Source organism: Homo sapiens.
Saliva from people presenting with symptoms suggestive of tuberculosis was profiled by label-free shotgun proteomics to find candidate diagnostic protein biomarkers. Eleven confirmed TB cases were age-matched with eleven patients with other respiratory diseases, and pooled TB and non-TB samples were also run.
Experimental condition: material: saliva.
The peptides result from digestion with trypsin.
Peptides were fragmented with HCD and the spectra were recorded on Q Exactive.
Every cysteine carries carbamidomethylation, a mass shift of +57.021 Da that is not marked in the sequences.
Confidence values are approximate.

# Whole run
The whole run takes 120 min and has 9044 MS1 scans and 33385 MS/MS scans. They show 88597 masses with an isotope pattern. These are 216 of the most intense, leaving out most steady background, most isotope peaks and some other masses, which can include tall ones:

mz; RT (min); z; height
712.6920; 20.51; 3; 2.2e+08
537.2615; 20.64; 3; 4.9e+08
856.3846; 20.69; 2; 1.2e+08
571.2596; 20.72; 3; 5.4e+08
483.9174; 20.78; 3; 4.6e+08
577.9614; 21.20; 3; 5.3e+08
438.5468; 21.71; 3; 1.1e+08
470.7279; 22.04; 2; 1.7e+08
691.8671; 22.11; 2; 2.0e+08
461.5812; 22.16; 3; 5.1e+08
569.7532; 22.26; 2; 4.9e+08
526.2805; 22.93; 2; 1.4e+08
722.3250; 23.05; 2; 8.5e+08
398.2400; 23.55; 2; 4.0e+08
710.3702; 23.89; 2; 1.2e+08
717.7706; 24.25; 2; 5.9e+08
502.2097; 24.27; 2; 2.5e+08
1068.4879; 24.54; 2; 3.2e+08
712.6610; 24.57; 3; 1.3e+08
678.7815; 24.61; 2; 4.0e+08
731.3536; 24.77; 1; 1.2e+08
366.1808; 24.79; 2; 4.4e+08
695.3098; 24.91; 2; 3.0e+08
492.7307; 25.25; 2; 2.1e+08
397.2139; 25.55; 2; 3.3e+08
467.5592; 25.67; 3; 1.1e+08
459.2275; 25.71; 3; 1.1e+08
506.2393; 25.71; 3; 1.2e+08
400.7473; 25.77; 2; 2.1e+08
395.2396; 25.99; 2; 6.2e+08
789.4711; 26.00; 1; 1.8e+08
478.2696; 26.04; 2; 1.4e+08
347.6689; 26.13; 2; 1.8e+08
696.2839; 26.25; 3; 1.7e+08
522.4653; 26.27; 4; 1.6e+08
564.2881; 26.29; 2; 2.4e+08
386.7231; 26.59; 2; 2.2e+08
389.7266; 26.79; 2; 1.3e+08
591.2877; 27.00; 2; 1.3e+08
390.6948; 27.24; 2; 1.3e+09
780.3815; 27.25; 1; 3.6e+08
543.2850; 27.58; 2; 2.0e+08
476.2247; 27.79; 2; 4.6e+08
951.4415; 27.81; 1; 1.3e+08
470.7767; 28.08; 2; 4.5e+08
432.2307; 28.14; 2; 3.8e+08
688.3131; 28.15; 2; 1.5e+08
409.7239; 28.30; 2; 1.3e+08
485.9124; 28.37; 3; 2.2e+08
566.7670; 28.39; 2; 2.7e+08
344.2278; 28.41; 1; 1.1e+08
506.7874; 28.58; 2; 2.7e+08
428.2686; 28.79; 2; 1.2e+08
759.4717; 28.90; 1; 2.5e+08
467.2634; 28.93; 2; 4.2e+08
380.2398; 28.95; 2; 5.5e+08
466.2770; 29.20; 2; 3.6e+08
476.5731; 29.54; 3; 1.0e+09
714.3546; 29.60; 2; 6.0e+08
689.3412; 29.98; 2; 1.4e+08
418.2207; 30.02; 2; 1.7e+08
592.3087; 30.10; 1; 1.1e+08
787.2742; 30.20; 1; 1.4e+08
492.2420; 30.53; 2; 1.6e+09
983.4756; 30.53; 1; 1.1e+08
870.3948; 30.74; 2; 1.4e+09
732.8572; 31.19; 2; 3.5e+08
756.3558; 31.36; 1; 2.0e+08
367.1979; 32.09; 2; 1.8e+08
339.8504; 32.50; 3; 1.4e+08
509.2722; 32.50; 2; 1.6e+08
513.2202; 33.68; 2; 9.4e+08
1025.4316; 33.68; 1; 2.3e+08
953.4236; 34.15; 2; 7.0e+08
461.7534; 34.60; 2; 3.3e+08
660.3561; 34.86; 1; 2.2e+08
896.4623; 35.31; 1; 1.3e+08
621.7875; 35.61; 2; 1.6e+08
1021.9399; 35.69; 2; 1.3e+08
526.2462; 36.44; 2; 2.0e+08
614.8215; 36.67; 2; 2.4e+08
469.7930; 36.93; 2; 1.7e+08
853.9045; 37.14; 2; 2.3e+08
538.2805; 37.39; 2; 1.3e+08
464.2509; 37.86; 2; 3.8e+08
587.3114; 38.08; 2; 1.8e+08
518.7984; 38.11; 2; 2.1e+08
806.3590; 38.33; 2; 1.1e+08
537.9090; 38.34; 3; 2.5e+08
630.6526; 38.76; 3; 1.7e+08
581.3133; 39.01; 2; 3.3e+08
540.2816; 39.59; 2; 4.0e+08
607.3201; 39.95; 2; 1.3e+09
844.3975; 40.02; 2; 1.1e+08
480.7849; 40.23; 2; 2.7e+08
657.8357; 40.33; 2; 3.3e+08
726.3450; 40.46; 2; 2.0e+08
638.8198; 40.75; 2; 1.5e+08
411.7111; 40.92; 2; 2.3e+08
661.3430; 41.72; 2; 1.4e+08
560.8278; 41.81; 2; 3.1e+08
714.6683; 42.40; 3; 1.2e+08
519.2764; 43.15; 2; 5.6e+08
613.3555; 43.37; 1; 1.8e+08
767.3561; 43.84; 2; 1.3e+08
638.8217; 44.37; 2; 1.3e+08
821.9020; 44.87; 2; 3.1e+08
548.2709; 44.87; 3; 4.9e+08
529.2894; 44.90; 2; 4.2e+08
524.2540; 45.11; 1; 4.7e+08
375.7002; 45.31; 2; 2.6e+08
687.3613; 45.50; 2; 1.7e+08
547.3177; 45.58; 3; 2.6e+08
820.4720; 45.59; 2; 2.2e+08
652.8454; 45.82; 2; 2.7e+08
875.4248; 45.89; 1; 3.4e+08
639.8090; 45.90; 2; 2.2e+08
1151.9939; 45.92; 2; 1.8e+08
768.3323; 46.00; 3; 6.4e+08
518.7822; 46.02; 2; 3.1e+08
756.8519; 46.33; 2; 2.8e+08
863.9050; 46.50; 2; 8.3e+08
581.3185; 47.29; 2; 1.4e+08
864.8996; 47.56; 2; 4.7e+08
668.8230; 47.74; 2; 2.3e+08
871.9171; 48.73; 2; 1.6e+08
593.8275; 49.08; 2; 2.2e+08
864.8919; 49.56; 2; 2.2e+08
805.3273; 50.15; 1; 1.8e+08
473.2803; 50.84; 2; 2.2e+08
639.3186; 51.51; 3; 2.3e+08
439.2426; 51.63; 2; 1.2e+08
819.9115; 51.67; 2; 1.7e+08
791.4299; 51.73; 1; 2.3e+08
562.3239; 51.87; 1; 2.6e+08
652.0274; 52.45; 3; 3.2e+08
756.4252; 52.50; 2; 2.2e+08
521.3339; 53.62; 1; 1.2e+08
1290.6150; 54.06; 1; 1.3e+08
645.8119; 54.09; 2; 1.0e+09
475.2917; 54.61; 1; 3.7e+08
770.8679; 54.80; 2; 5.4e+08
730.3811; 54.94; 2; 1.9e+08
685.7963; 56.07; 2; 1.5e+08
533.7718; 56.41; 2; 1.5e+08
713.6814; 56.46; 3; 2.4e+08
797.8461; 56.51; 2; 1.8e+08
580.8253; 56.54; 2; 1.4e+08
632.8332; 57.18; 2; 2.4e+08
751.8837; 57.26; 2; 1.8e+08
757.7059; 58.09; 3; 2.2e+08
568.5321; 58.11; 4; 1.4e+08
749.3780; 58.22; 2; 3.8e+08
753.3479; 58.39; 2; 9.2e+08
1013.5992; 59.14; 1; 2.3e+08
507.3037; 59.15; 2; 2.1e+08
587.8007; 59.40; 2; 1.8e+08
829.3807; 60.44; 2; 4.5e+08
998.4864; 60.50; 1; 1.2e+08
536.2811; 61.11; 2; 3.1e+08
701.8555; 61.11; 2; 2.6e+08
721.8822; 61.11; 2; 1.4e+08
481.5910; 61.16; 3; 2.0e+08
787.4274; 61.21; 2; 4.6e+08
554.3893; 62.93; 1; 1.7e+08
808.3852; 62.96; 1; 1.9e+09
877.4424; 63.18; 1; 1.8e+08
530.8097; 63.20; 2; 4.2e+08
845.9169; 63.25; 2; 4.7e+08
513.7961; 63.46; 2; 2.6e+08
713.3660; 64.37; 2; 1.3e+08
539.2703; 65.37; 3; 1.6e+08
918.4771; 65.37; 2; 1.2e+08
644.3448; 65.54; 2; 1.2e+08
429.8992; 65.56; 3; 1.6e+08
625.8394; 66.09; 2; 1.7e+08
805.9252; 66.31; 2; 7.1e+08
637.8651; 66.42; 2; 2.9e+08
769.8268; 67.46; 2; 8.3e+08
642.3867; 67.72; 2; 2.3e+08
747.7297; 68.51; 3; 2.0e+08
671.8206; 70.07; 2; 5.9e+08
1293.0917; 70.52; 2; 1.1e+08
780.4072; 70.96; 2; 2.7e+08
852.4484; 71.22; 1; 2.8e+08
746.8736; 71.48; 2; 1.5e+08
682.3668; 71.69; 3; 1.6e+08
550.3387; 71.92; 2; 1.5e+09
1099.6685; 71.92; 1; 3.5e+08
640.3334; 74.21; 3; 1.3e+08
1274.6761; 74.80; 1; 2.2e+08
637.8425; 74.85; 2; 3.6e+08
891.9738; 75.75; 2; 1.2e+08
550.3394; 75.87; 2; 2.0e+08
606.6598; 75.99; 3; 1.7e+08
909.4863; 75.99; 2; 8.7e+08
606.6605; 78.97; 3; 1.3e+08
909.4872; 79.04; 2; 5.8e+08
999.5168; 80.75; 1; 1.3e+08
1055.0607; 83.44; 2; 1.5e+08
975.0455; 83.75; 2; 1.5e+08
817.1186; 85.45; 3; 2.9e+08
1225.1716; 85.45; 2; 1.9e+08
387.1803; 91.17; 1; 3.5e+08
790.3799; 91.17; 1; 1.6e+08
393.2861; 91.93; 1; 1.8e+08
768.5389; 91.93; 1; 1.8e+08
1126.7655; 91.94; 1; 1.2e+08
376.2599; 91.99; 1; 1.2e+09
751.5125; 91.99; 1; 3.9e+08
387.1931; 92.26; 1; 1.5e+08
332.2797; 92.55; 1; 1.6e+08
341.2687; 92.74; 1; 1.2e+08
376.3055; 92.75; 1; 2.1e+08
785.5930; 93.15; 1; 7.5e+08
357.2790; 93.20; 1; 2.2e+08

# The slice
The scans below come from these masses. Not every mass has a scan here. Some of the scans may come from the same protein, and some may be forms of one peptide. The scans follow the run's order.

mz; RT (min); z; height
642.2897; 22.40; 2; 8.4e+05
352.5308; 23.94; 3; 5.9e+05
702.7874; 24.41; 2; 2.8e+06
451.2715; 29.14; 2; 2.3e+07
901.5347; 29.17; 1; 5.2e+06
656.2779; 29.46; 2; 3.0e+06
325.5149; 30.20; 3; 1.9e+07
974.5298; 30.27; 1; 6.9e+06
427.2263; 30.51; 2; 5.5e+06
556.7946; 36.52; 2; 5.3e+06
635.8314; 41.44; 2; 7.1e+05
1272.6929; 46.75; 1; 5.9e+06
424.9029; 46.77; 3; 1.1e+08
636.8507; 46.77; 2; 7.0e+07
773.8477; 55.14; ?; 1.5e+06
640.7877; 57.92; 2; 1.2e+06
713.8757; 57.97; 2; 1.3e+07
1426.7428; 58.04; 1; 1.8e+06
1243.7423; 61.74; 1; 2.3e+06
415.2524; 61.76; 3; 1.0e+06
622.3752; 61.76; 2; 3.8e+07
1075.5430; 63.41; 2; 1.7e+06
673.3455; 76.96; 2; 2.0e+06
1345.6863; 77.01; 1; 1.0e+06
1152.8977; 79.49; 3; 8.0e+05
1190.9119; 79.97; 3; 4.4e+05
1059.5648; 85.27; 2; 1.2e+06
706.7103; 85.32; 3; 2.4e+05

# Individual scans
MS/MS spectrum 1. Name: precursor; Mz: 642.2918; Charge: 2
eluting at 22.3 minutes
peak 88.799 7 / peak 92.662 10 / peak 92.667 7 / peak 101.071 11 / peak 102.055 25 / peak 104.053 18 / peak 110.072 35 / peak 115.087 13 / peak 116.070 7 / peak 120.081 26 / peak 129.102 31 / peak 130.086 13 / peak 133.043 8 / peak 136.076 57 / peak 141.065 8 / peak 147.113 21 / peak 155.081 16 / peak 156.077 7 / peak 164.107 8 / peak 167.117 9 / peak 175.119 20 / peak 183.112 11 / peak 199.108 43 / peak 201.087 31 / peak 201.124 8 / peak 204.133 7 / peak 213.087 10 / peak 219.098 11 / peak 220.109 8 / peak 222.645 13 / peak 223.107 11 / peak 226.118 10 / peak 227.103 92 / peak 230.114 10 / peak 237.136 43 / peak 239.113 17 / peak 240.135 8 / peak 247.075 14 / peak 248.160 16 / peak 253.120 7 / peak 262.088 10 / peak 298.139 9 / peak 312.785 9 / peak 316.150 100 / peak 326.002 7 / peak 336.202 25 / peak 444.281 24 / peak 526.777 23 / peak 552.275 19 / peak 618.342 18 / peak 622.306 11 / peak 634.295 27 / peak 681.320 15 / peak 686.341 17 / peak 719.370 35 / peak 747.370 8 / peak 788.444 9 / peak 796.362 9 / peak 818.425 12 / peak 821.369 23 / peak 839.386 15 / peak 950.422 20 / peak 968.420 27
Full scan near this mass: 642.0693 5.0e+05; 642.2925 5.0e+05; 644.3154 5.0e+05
Match: VHVSEEGTEPEA
Probability: 99%
From: Gelsolin (GSN, P06396)
Ion assignments: y3 (316.15) | b2 (237.14) | immonium H (110.07) | y2-H2O (201.09) | b9 (968.42) | b3 (336.20) | immonium E (102.06) | b8-H2O (821.37) | b9-H2O (950.42) | b5 (552.28) | b6 (681.32) | b8 (839.39) | y2 (219.10) | y3-H2O (298.14)

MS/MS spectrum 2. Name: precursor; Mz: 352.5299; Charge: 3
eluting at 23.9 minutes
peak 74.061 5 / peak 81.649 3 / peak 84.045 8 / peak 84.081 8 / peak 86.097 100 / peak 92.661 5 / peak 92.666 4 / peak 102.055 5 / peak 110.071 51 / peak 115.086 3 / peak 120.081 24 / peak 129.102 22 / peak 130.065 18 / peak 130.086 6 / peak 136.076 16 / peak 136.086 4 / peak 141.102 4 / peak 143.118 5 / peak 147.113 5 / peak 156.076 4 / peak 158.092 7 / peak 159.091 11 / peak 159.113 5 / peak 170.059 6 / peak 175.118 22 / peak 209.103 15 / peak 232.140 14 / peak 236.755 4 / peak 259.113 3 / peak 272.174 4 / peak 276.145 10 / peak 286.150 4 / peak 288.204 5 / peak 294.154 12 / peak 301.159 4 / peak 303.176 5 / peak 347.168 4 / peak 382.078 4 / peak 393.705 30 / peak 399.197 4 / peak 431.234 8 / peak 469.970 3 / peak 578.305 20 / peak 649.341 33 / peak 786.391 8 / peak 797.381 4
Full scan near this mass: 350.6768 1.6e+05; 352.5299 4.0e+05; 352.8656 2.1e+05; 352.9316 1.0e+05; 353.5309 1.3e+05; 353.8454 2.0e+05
Match: IGVHAFQQR
Probability: 99%
From: Ubiquitin-like protein ISG15 (ISG15, P05161)
Ion assignments: immonium L/I (86.10) | immonium H (110.07) | y5 (649.34) | y6++ (393.71) | immonium F (120.08) | y1 (175.12) | y4 (578.31) | internal HA (209.10) | internal GVH (294.15) | y6 (786.39) | immonium Q-NH3 (84.05) | y3 (431.23) | y1-NH3 (158.09) | a2 (143.12) | y2 (303.18) | internal AFQ (347.17) | y2-NH3 (286.15)

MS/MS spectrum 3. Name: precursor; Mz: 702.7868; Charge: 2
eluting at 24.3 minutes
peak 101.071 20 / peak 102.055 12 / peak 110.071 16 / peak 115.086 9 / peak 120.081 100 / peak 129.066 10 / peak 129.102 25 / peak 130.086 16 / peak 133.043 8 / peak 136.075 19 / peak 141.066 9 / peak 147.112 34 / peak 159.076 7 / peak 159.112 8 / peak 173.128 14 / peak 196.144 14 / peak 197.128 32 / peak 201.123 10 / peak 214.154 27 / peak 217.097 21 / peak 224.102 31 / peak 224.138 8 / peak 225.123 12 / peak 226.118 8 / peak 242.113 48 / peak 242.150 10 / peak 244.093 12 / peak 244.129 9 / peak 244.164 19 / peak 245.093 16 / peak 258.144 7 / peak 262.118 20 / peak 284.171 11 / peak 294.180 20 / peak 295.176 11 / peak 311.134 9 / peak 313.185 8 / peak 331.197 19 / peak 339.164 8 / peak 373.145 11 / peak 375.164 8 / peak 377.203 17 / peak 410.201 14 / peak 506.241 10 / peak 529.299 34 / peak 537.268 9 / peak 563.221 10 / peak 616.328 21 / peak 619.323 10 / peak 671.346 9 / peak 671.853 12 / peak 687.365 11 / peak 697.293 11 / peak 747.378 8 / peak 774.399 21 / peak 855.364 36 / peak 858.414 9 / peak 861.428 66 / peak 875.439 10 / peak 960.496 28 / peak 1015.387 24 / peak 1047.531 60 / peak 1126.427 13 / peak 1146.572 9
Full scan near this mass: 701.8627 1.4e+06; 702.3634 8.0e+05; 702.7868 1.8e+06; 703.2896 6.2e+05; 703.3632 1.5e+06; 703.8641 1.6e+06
Match: FNQCGTCNEFK
Probability: 99%
From: Cathepsin Z (CTSZ, Q9UBR2)
Ion assignments: immonium F (120.08) | y7 (855.36) | y1 (147.11) | y1-H2O (129.10) | y8 (1015.39) | b2 (262.12) | immonium Q (101.07) | y2 (294.18) | y1-NH3 (130.09) | b2-NH3 (245.09) | y9-NH3 (1126.43) | immonium E (102.06) | y5 (697.29) | y9-H2O++ (563.22) | y4 (537.27) | immonium C(cam) (133.04)

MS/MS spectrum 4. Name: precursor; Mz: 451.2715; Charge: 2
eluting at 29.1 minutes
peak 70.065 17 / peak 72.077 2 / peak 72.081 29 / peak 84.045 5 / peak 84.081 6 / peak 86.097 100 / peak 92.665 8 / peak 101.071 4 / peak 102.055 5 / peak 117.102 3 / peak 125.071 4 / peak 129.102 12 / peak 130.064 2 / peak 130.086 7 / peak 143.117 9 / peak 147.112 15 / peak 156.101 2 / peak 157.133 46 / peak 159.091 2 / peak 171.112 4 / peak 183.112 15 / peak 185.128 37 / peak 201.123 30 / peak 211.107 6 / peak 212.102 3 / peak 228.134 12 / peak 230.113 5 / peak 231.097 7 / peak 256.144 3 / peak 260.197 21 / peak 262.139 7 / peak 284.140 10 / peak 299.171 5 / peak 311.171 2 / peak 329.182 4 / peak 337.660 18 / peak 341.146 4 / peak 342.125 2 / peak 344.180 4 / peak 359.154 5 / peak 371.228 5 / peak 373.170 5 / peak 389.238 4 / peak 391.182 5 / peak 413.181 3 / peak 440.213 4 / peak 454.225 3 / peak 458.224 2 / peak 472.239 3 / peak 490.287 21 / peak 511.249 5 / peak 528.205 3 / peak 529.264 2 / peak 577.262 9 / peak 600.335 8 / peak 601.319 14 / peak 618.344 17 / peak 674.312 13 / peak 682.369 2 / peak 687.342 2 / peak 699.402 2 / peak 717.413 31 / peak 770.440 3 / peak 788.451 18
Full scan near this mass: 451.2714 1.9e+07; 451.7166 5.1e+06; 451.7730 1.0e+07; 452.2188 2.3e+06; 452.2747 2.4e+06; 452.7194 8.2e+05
Match: LAVQTELK
Probability: 99%
From: Prolactin-inducible protein (PIP, P12273)
Ion assignments: immonium L/I (86.10) | a2 (157.13) | b2 (185.13) | y6 (717.41) | immonium V (72.08) | y2 (260.20) | y4 (490.29) | y7 (788.45) | y5 (618.34) | y1 (147.11) | y5-NH3 (601.32) | y1-H2O (129.10) | internal VQ (228.13) | internal AV-CO (143.12) | y5-H2O (600.34) | y1-NH3 (130.09) | internal TE (231.10) | immonium K-NH3 (84.08) | internal AVQ (299.17) | internal QT (230.11) | immonium E (102.06) | immonium E-H2O (84.05) | internal QTE (359.15) | y3-H2O (371.23) | y3 (389.24) | internal VQT (329.18) | internal AV (171.11) | internal TEL (344.18) | immonium Q (101.07) | internal QTE-H2O (341.15) | internal QT-H2O (212.10) | internal QTEL (472.24) | y7-H2O (770.44) | internal VQTE (458.22) | y6-H2O (699.40) | internal VQT-H2O (311.17)

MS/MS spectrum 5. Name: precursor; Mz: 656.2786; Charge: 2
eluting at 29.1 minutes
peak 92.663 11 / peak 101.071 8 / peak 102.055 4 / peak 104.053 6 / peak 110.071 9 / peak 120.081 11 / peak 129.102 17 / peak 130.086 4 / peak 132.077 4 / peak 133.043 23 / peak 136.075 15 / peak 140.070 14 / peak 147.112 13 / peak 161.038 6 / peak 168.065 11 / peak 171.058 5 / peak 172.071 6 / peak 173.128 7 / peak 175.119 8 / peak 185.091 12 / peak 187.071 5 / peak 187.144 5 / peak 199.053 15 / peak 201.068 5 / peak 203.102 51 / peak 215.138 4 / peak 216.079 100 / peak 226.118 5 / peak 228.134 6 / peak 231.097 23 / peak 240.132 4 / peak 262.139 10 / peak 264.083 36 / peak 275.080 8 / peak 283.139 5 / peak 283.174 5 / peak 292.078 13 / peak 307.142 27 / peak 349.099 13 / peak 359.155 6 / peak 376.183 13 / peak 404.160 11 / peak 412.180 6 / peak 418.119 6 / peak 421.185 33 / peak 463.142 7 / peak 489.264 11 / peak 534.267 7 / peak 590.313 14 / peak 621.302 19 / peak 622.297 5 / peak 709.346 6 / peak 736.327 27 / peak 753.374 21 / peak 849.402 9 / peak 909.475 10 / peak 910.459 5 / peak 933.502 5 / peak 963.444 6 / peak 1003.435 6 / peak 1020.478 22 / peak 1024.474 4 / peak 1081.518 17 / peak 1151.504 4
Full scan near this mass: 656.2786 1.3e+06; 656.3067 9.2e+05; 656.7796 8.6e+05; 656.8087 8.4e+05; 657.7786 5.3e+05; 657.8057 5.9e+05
Match: CMGNIDSINCK
Probability: 99%
From: Serpin B5 (SERPINB5, P36952)
Ion assignments: a2 (264.08) | y3 (421.19) | y2 (307.14) | y6 (736.33) | a1 (133.04) | y9 (1020.48) | y5 (621.30) | y1-H2O (129.10) | y1 (147.11) | b2 (292.08) | b3 (349.10) | y3-NH3 (404.16) | y7 (849.40) | b4 (463.14) | y4 (534.27) | y9-NH3 (1003.44) | immonium M (104.05) | y8 (963.44) | y1-NH3 (130.09) | y10 (1151.50)

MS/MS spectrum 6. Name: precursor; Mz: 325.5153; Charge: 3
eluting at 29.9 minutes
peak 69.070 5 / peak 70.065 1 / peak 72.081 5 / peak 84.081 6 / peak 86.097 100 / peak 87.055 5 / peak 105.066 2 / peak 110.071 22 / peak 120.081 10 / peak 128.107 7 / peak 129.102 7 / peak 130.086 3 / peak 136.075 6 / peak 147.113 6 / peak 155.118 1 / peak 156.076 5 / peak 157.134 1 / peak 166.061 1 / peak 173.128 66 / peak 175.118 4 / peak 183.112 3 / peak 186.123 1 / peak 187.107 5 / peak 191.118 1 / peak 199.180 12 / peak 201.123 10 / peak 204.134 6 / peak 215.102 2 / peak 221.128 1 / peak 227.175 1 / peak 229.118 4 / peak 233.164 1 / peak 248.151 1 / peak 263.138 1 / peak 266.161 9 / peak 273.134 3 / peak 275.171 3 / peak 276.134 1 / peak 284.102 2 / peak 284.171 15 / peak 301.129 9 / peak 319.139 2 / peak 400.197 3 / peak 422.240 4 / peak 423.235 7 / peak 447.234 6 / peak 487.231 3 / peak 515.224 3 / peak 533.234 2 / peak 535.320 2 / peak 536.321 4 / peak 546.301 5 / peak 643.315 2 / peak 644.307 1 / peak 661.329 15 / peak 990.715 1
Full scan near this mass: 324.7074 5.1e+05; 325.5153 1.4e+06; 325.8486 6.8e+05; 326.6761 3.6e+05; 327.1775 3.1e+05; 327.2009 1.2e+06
Match: SIIDVYHK
Probability: 99%
From: Protein S100-A8 (S100A8, P05109)
Ion assignments: immonium L/I (86.10) | a2 (173.13) | immonium H (110.07) | y5 (661.33) | y2 (284.17) | internal II-CO (199.18) | b2 (201.12) | internal YH (301.13) | y2-H2O (266.16) | y1-H2O (129.10) | immonium Y (136.08) | y3 (447.23) | y1 (147.11) | immonium K-NH3 (84.08) | y4 (546.30) | internal DV-CO (187.11) | immonium V (72.08) | internal ID (229.12) | internal DVYH (515.22) | internal YH-CO (273.13) | y1-NH3 (130.09) | internal VYH (400.20) | b2-H2O (183.11) | y5-H2O (643.32) | internal DV (215.10) | internal VY (263.14) | y5-NH3 (644.31) | internal II (227.18)

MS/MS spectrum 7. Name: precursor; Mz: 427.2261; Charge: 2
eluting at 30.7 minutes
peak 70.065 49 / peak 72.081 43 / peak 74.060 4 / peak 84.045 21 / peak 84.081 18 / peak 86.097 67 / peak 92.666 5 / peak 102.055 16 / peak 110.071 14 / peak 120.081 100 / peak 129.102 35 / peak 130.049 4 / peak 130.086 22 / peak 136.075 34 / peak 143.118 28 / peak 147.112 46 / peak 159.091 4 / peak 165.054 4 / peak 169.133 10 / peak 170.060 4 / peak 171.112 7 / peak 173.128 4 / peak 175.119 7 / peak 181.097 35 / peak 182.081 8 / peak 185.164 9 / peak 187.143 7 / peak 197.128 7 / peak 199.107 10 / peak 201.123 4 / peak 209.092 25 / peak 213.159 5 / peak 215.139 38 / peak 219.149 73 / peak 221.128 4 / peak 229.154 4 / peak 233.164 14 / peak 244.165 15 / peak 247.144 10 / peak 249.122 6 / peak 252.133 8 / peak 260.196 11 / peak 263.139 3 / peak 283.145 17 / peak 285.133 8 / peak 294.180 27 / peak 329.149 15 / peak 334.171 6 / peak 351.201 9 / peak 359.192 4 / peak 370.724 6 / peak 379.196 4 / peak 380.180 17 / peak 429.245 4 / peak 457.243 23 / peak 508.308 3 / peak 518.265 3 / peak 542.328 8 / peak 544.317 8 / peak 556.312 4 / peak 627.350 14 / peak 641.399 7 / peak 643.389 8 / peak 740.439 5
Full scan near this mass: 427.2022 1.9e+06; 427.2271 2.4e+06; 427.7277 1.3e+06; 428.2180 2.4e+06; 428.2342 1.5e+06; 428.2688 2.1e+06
Match: EPAVYFK
Probability: 99%
From: Calreticulin (CALR, P27797)
Ion assignments: immonium F (120.08) | immonium P (70.07) | y1 (147.11) | immonium V (72.08) | y1-H2O (129.10) | immonium Y (136.08) | y2 (294.18) | b2-H2O (209.09) | y3 (457.24) | y1-NH3 (130.09) | immonium E-H2O (84.05) | immonium K-NH3 (84.08) | a1 (102.06) | y5 (627.35) | a2 (199.11) | y4 (556.31) | b4-H2O (379.20)

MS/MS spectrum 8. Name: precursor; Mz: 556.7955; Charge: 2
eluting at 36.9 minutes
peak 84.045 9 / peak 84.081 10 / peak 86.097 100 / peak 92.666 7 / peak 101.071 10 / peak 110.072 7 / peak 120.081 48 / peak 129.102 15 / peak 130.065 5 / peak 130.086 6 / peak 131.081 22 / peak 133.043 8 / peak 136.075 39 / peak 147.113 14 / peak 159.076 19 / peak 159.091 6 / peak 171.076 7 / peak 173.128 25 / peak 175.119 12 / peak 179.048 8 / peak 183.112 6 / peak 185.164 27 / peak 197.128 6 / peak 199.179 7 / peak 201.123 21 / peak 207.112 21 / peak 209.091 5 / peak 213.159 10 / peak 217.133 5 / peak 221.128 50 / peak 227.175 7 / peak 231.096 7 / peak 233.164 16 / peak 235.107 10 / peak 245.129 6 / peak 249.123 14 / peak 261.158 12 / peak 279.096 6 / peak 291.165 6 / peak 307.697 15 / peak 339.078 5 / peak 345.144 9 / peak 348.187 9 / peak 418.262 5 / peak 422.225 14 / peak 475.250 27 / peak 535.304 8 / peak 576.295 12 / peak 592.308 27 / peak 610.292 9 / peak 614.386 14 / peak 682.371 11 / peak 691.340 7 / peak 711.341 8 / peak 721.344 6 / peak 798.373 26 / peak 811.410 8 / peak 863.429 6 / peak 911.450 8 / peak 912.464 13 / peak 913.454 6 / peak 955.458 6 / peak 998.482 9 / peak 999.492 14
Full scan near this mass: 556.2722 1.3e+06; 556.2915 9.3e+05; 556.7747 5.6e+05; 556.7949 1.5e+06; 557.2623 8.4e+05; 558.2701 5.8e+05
Match: LSTEFISSTK
Probability: 99%
From: Serpin B5 (SERPINB5, P36952)
Ion assignments: immonium L/I (86.10) | immonium F (120.08) | a2 (173.13) | b2 (201.12) | y1-H2O (129.10) | y1 (147.11) | y4 (422.23) | y9 (999.49) | y8 (912.46) | y6 (682.37) | immonium K-NH3 (84.08) | internal FIS (348.19) | immonium E-H2O (84.05) | y7 (811.41) | y5 (535.30) | b2-H2O (183.11) | y1-NH3 (130.09)

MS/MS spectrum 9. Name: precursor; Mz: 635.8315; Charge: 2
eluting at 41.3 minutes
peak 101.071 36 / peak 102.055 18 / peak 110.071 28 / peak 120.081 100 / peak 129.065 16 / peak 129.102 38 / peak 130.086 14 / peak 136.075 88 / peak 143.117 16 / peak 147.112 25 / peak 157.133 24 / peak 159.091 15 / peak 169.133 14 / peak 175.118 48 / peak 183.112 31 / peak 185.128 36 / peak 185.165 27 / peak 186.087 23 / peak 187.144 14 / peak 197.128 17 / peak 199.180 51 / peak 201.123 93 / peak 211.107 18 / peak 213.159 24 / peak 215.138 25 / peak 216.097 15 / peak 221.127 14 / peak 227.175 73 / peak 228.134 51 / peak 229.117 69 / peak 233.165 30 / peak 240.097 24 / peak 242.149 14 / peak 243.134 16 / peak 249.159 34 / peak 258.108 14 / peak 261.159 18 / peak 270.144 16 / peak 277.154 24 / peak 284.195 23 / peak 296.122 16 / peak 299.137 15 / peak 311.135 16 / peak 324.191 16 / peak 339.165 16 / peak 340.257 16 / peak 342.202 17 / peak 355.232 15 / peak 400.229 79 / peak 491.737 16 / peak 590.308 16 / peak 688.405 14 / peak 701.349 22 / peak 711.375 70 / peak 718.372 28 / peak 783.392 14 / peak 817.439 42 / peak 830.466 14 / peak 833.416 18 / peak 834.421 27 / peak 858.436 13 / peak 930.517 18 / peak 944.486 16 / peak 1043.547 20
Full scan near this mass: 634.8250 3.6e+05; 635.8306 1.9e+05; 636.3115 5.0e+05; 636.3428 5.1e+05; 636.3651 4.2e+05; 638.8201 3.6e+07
Match: INANFPVDPQR
Probability: 99%
From: S-formylglutathione hydrolase (ESD, P10768)
Ion assignments: immonium F (120.08) | y3 (400.23) | y6 (711.38) | b2 (228.13) | y1 (175.12) | immonium Q (101.07) | b2-NH3 (211.11) | y7 (858.44)

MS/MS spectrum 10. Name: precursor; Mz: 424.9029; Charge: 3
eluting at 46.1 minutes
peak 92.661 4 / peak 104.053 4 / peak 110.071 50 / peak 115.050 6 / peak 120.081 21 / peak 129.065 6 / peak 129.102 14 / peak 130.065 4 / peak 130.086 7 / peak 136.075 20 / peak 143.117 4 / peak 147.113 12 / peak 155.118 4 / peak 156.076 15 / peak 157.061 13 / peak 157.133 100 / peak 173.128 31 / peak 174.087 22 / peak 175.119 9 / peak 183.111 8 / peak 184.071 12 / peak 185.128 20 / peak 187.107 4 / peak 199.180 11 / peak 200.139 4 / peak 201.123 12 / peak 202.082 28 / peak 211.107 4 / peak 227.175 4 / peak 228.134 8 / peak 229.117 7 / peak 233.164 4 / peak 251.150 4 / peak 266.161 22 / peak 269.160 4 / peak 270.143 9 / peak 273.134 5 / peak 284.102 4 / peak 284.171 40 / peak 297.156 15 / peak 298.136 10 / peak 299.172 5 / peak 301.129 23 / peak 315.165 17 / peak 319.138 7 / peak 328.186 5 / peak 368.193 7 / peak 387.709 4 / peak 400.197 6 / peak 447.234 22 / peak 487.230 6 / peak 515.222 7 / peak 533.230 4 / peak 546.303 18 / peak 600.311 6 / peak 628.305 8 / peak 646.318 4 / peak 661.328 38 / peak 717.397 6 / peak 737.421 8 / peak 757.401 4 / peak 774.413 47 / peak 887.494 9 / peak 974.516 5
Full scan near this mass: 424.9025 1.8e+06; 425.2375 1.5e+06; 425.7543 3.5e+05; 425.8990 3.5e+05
Against scan 6, this peptide measures about 298.16 Da heavier. Recurring here: scan 6's y1, y2, y3, y4 and y5.
Match: ALNSIIDVYHK
Probability: 99%
From: Protein S100-A8 (S100A8, P05109)
Ion assignments: a2 (157.13) | immonium H (110.07) | y6 (774.41) | y2 (284.17) | y5 (661.33) | internal SI-CO (173.13) | internal NS (202.08) | internal YH (301.13) | y3 (447.23) | internal NS-CO (174.09) | y2-H2O (266.16) | b2 (185.13) | immonium Y (136.08) | y4 (546.30) | internal LNS (315.17) | internal LNS-H2O (297.16) | y1-H2O (129.10) | internal SI (201.12) | internal NS-H2O (184.07) | y1 (147.11) | internal II-CO (199.18) | y7 (887.49) | internal LN (228.13) | internal SI-H2O (183.11) | y1-NH3 (130.09) | internal DVYH (515.22) | b4-H2O (368.19) | internal ID (229.12) | internal VYH (400.20) | internal YH-CO (273.13) | b3 (299.17) | internal IDV (328.19) | y6++ (387.71) | internal LN-CO (200.14) | internal II (227.18)

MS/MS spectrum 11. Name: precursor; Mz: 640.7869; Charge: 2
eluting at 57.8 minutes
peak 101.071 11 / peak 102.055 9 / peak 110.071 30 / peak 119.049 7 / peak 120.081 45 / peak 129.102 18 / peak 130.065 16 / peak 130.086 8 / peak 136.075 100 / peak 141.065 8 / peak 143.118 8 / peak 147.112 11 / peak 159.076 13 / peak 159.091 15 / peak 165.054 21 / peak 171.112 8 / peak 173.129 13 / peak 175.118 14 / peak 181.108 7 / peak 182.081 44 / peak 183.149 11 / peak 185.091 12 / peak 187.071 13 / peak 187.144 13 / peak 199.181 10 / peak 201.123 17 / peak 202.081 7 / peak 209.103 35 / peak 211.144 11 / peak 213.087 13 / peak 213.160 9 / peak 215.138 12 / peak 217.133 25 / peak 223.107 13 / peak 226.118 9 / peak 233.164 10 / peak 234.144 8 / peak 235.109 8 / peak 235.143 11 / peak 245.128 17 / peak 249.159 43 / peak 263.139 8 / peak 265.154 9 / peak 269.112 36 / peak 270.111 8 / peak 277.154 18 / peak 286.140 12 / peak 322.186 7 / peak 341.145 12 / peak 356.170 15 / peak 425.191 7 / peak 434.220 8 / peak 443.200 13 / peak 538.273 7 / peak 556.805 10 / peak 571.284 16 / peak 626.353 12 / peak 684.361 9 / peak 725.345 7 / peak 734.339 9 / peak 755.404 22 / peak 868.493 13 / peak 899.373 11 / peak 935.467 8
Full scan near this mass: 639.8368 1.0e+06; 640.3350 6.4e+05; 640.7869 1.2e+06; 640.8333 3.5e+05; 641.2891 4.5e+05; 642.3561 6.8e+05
Match: DPDQTDGLGLSY
Probability: 65%
From: Gelsolin (GSN, P06396), if the peptide is right
Ion assignments: immonium Y (136.08) | y1 (182.08) | y2 (269.11) | b2 (213.09) | internal DGL (286.14) | a2 (185.09) | internal PDQ (341.15) | immonium Q (101.07) | b9 (899.37)

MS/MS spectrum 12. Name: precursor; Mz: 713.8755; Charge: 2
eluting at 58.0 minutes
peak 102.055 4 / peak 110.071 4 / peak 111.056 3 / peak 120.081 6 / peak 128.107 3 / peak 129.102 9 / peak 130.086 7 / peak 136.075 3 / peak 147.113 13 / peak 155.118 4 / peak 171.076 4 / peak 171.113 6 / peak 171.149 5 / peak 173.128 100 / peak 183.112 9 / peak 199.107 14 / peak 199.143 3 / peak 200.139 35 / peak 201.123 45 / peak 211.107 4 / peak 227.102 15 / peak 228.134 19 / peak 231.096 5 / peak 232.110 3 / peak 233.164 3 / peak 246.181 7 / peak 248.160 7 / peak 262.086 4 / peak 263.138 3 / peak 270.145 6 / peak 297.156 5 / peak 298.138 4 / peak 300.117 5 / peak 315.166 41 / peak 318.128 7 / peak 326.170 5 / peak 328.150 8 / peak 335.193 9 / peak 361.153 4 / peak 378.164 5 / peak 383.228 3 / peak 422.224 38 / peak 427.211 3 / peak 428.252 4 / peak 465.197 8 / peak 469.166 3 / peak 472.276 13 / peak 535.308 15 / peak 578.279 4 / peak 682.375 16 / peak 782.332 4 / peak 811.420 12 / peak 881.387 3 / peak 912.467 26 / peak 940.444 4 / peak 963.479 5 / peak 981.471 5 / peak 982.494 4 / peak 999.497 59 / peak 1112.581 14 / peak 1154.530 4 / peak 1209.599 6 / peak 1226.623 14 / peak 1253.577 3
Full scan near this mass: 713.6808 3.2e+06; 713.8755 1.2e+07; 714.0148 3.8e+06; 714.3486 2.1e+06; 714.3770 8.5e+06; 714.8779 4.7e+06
Relative to scan 8, this peptide measures about 314.16 Da heavier. The peaks in common include scan 8's y1, y4, y5, y6, y7, y8 and y9.
Match: SLNLSTEFISSTK
Probability: 99%
From: Serpin B5 (SERPINB5, P36952)
Ion assignments: a2 (173.13) | y9 (999.50) | b2 (201.12) | b3 (315.17) | y4 (422.22) | internal LN-CO (200.14) | y8 (912.47) | internal LN (228.13) | y6 (682.38) | y5 (535.31) | y10 (1112.58) | y11 (1226.62) | y1 (147.11) | y7 (811.42) | y3 (335.19) | y1-H2O (129.10) | b2-H2O (183.11) | internal STEF (465.20) | y2 (248.16) | y1-NH3 (130.09) | internal STE (318.13) | immonium F (120.08) | y11-NH3 (1209.60) | internal STE-H2O (300.12) | internal TE (231.10) | internal TEF (378.16) | b3-H2O (297.16) | b3-NH3 (298.14) | b4 (428.25) | immonium E (102.06)

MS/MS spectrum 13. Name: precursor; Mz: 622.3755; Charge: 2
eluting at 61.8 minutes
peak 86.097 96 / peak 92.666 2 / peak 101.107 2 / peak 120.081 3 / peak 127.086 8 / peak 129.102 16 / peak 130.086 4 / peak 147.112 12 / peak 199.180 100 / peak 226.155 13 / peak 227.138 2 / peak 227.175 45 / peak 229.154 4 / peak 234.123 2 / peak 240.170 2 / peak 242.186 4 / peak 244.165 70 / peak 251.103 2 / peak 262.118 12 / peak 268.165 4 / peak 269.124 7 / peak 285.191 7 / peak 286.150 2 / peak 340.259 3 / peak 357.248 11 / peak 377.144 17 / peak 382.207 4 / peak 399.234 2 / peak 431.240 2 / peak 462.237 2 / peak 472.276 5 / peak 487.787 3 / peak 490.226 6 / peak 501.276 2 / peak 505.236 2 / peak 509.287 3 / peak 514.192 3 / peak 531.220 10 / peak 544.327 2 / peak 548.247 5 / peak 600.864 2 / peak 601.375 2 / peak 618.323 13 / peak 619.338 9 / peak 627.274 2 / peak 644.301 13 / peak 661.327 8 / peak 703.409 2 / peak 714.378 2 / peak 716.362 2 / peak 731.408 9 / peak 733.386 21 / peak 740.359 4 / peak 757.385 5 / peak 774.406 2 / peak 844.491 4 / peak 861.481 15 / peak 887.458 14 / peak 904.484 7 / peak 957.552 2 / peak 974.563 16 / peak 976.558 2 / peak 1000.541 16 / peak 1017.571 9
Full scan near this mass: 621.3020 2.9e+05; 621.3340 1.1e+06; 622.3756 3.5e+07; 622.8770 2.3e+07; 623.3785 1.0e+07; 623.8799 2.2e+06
Match: IIIK[Carbamyl]NFDIPK
Probability: 90%
From: Prolactin-inducible protein (PIP, P12273)
Ion assignments: a2 (199.18) | immonium L/I (86.10) | y2 (244.17) | b2 (227.18) | y6 (733.39) | internal NFD (377.14) | y1-H2O (129.10) | y8-NH3 (1000.54) | y7-NH3 (887.46) | y2-H2O (226.16) | internal NF (262.12) | y1 (147.11) | y3 (357.25) | y5 (619.34) | y8 (1017.57) | y7 (904.48) | internal IK[Carbamyl] (285.19) | internal NFDI (490.23) | internal K[Carbamyl]NFD (548.25) | y4 (472.28) | y1-NH3 (130.09) | b3 (340.26) | immonium F (120.08) | y8++ (509.29) | internal NF-CO (234.12) | internal IK[Carbamyl]N (399.23) | y2-NH3 (227.14) | immonium K (101.11) | y6-NH3 (716.36) | internal K[Carbamyl]N (286.15)

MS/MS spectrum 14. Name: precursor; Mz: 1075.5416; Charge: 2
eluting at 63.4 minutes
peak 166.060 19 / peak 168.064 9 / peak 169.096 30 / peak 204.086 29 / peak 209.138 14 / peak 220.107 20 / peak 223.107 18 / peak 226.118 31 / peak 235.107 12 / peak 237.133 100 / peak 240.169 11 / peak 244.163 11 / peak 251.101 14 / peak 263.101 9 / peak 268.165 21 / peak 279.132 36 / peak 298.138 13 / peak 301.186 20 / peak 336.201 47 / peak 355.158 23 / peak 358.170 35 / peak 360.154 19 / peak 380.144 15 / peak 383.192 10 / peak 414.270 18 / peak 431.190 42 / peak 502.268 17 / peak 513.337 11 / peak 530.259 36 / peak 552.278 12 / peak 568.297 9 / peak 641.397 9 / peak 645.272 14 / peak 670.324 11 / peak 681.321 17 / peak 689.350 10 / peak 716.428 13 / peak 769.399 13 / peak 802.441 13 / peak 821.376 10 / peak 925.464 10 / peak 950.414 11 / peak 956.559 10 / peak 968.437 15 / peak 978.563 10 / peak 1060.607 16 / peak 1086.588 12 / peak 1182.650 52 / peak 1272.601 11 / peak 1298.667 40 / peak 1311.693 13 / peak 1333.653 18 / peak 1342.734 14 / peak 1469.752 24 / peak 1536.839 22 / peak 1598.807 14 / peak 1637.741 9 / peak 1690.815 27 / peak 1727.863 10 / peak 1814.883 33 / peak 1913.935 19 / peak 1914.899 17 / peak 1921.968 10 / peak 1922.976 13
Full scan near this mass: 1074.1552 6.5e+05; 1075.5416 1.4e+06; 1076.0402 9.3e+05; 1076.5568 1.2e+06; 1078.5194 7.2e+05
Compared with scan 1, the neutral mass is about 866.50 Da heavier. The peaks in common include scan 1's b2, b3, b5, b6 and b9. Moved by the same mass: scan 1's y3 to 1182.65 (y11 here).
Match: VHVSEEGTEPEAMLQVLGPK
Probability: 99%
From: Gelsolin (GSN, P06396)
Ion assignments: b2 (237.13) | y11 (1182.65) | b3 (336.20) | y17 (1814.88) | y14 (1469.75) | internal LGP (268.17) | y3 (301.19) | y18 (1913.94) | y4 (414.27) | b6 (681.32) | b9 (968.44) | a2 (209.14) | y15 (1598.81) | internal PEA (298.14) | y12 (1311.69) | b5 (552.28) | y5 (513.34) | b9-H2O (950.41) | internal PEAMLQ (670.32) | y2 (244.16) | b8-H2O (821.38) | b17++ (925.46) | y16 (1727.86) | y9 (956.56) | b15 (1637.74) | y6 (641.40)

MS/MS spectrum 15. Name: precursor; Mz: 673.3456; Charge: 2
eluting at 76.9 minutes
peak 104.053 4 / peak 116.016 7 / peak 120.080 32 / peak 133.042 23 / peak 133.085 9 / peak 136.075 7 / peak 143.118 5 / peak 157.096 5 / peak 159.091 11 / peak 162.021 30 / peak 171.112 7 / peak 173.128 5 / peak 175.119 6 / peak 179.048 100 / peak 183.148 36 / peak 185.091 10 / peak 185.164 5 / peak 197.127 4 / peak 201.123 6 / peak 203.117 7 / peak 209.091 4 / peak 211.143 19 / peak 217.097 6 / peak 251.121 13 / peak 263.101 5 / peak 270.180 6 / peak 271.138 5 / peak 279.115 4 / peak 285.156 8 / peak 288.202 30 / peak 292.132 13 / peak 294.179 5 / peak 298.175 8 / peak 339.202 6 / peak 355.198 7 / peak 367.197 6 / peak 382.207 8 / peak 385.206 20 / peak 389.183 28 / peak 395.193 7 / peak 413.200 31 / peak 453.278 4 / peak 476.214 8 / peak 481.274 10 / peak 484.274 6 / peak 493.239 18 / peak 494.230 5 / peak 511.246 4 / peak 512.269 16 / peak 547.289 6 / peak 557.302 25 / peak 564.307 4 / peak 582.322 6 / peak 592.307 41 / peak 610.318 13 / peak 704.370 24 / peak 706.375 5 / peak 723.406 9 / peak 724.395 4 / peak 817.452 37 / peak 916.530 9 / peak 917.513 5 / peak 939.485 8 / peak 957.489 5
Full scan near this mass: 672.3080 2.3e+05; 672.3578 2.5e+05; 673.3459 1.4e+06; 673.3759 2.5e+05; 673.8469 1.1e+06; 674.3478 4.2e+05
Match: EPLGNVLFSPIC
Probability: 99%
From: Serpin B5 (SERPINB5, P36952)
Ion assignments: y1 (179.05) | b6-H2O (592.31) | immonium F (120.08) | y3 (389.18) | immonium C(cam) (133.04) | b5-H2O (493.24) | b6 (610.32) | y2 (292.13) | internal PLGNV (481.27) | b7 (723.41) | internal SPI (298.18) | internal LGN (285.16) | y4 (476.21) | b9-H2O (939.49) | internal PLGN (382.21) | a6 (582.32) | internal GNV (271.14) | b7-NH3 (706.38) | b9 (957.49) | b5 (511.25) | b2-H2O (209.09)

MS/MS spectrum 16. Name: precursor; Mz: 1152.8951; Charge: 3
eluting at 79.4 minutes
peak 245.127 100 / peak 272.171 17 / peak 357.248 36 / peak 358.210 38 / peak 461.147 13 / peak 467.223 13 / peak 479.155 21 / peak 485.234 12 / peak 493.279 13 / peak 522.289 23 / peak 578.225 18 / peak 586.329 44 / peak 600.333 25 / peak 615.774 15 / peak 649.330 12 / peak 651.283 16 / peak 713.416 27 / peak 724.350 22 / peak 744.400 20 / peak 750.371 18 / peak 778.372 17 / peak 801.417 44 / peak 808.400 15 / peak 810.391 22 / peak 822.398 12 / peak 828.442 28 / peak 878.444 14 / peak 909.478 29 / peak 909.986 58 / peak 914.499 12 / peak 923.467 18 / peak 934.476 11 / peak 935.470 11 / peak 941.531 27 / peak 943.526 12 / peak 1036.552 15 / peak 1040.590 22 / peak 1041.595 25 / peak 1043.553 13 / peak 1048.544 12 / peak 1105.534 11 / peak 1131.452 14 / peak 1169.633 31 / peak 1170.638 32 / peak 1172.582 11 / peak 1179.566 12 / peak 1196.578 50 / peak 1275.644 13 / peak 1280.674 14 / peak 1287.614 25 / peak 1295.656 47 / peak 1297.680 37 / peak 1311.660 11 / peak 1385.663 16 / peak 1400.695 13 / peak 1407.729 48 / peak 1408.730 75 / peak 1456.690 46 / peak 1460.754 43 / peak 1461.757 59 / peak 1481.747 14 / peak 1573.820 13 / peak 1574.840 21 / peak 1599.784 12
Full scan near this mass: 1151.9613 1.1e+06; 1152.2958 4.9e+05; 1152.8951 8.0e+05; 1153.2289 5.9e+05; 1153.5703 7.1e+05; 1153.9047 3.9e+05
Match: WQGAQSTQDEVAASAILTAQLDEELGGTPVQSR
Probability: 90%
From: Gelsolin (GSN, P06396)
Ion assignments: y2-NH3 (245.13) | y5 (586.33) | y8 (801.42) | y12 (1287.61) | y7 (744.40) | b10 (1131.45) | y10 (1043.55) | y13 (1400.70) | y9 (914.50) | y15 (1599.78) | y11 (1172.58)

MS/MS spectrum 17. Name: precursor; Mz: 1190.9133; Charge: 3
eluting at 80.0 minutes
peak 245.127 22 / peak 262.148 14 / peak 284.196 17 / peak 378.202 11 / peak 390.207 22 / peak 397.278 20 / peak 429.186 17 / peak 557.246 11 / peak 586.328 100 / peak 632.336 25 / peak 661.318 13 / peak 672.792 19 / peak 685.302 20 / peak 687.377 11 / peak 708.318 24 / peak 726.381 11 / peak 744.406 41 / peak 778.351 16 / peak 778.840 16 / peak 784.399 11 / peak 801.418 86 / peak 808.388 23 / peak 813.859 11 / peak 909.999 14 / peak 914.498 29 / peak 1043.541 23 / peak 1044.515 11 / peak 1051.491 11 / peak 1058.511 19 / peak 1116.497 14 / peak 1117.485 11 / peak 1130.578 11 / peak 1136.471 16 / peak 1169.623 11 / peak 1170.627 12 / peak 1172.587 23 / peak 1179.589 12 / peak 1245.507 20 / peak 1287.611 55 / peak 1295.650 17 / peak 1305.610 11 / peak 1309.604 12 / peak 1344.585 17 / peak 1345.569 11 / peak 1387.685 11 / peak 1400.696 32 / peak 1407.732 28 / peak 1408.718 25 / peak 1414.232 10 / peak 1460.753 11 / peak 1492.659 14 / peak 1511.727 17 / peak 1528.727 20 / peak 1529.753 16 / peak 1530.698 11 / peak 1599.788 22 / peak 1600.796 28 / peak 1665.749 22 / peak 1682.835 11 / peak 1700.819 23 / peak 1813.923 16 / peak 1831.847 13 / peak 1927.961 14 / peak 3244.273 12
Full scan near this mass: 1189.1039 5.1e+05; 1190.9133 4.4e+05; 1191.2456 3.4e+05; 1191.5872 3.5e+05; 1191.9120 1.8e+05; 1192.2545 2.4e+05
Against scan 16, this peptide measures about 114.05 Da heavier. Recurring here: scan 16's y5, y8, y9, y10, y11, y12, y13 and y15. Moved by the same mass: that scan's b10 to 1245.51 (b11 here).
Match: NWQGAQSTQDEVAASAILTAQLDEELGGTPVQSR
Probability: 99%
From: Gelsolin (GSN, P06396)
Ion assignments: y5 (586.33) | y8 (801.42) | y12 (1287.61) | y13 (1400.70) | y9 (914.50) | y15 M+1 (1600.80) | y11 (1172.59) | y10 (1043.54) | y3 (390.21) | y15 (1599.79) | b11 (1245.51) | b6 (685.30) | b12 (1344.59) | y14-NH3 (1511.73) | b3 (429.19) | y17 (1813.92) | y2 (262.15) | y6 (687.38) | y16-H2O (1682.84) | b5 (557.25) | y7-H2O (726.38) | y8-NH3 (784.40)

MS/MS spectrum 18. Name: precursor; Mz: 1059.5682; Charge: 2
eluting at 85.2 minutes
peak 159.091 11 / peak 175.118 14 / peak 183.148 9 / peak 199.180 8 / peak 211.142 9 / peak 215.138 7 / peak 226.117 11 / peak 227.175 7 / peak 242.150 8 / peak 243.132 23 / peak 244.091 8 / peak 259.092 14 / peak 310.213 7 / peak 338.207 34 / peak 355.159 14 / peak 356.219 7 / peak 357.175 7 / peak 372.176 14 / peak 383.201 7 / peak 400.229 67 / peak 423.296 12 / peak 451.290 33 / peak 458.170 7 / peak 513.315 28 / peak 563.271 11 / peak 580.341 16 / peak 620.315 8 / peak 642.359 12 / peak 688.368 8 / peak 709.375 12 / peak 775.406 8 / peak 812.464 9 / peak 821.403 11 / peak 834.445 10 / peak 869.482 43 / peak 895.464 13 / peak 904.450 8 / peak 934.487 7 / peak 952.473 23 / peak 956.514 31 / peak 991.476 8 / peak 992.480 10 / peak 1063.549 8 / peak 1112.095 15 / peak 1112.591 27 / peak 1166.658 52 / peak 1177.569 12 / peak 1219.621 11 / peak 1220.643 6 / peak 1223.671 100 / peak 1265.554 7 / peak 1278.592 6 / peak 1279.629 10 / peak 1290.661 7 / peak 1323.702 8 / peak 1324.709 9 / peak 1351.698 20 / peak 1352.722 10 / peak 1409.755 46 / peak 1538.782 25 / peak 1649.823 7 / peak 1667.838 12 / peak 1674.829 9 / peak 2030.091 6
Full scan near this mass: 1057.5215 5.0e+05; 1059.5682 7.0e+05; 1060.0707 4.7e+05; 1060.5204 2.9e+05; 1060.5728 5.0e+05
Match: [Gln->pyro-Glu]-QLLLEEWGPLSGGLELPQR
Probability: 99%
From: F-box only protein 50 (NCCRP1, Q6ZVX7)
Ion assignments: y12 (1223.67) | y3 (400.23) | y11 (1166.66) | y13 (1409.76) | y8 (869.48) | b3 (338.21) | b4 (451.29) | y9 (956.51) | y4 (513.32) | y14 (1538.78) | b8 (952.47) | internal LE (243.13) | b5 (580.34) | y1 (175.12) | internal LEE (372.18) | internal EE (259.09) | b7 (895.46) | a4 (423.30) | b6 (709.38) | y5 (642.36) | y15 (1667.84) | immonium W (159.09) | internal PQ (226.12) | y7 (812.46) | internal PL (211.14) | internal PL-CO (183.15) | internal LL-CO (199.18) | internal GGLE (357.18) | internal LE-CO (215.14) | internal LLE (356.22) | internal LL (227.18) | y3-NH3 (383.20) | a3 (310.21) | y15-H2O (1649.82)

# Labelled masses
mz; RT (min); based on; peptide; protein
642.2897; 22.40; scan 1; VHVSEEGTEPEA; GSN
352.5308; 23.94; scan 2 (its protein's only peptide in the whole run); IGVHAFQQR; ISG15 (rests on one peptide)
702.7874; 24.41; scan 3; FNQCGTCNEFK; CTSZ
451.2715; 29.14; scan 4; LAVQTELK; PIP
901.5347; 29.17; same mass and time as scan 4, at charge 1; LAVQTELK; PIP
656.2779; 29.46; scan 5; CMGNIDSINCK; SERPINB5
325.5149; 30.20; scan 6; SIIDVYHK; S100A8
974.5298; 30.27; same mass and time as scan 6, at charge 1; SIIDVYHK; S100A8
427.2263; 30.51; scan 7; EPAVYFK; CALR
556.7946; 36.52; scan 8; LSTEFISSTK; SERPINB5
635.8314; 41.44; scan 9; INANFPVDPQR; ESD
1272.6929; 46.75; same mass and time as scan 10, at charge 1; ALNSIIDVYHK; S100A8
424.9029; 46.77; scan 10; ALNSIIDVYHK; S100A8
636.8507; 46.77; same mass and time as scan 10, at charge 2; ALNSIIDVYHK; S100A8
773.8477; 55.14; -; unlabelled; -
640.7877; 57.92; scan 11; DPDQTDGLGLSY (uncertain); GSN, if the peptide is right
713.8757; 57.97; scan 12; SLNLSTEFISSTK; SERPINB5
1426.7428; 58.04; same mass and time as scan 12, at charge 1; SLNLSTEFISSTK; SERPINB5
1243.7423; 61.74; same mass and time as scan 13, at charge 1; IIIK[Carbamyl]NFDIPK; PIP
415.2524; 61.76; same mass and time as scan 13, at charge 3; IIIK[Carbamyl]NFDIPK; PIP
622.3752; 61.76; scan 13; IIIK[Carbamyl]NFDIPK; PIP
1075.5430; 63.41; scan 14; VHVSEEGTEPEAMLQVLGPK; GSN
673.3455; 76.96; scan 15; EPLGNVLFSPIC; SERPINB5
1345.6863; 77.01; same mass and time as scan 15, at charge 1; EPLGNVLFSPIC; SERPINB5
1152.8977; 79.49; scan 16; WQGAQSTQDEVAASAILTAQLDEELGGTPVQSR; GSN
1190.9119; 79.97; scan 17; NWQGAQSTQDEVAASAILTAQLDEELGGTPVQSR; GSN
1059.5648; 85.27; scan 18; [Gln->pyro-Glu]-QLLLEEWGPLSGGLELPQR; NCCRP1
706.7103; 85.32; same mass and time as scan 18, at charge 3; [Gln->pyro-Glu]-QLLLEEWGPLSGGLELPQR; NCCRP1

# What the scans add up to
- Scans 1, 14, 16 and 17: 4 peptides of Gelsolin (GSN, P06396). These scans cover residues 258-277 and 492-525 of its 782 residues. Scan 11 may belong here too.
- Scans 4 and 13: 2 peptides of Prolactin-inducible protein (PIP, P12273). These scans cover residues 35-44 and 56-63 of its 146 residues.
- Scans 5, 8, 12 and 15: 4 peptides of Serpin B5 (SERPINB5, P36952). These scans cover residues 23-34, 97-109 and 205-215 of its 375 residues.
- Scans 6 and 10: 2 peptides of Protein S100-A8 (S100A8, P05109). These scans cover residues 8-18 of its 93 residues.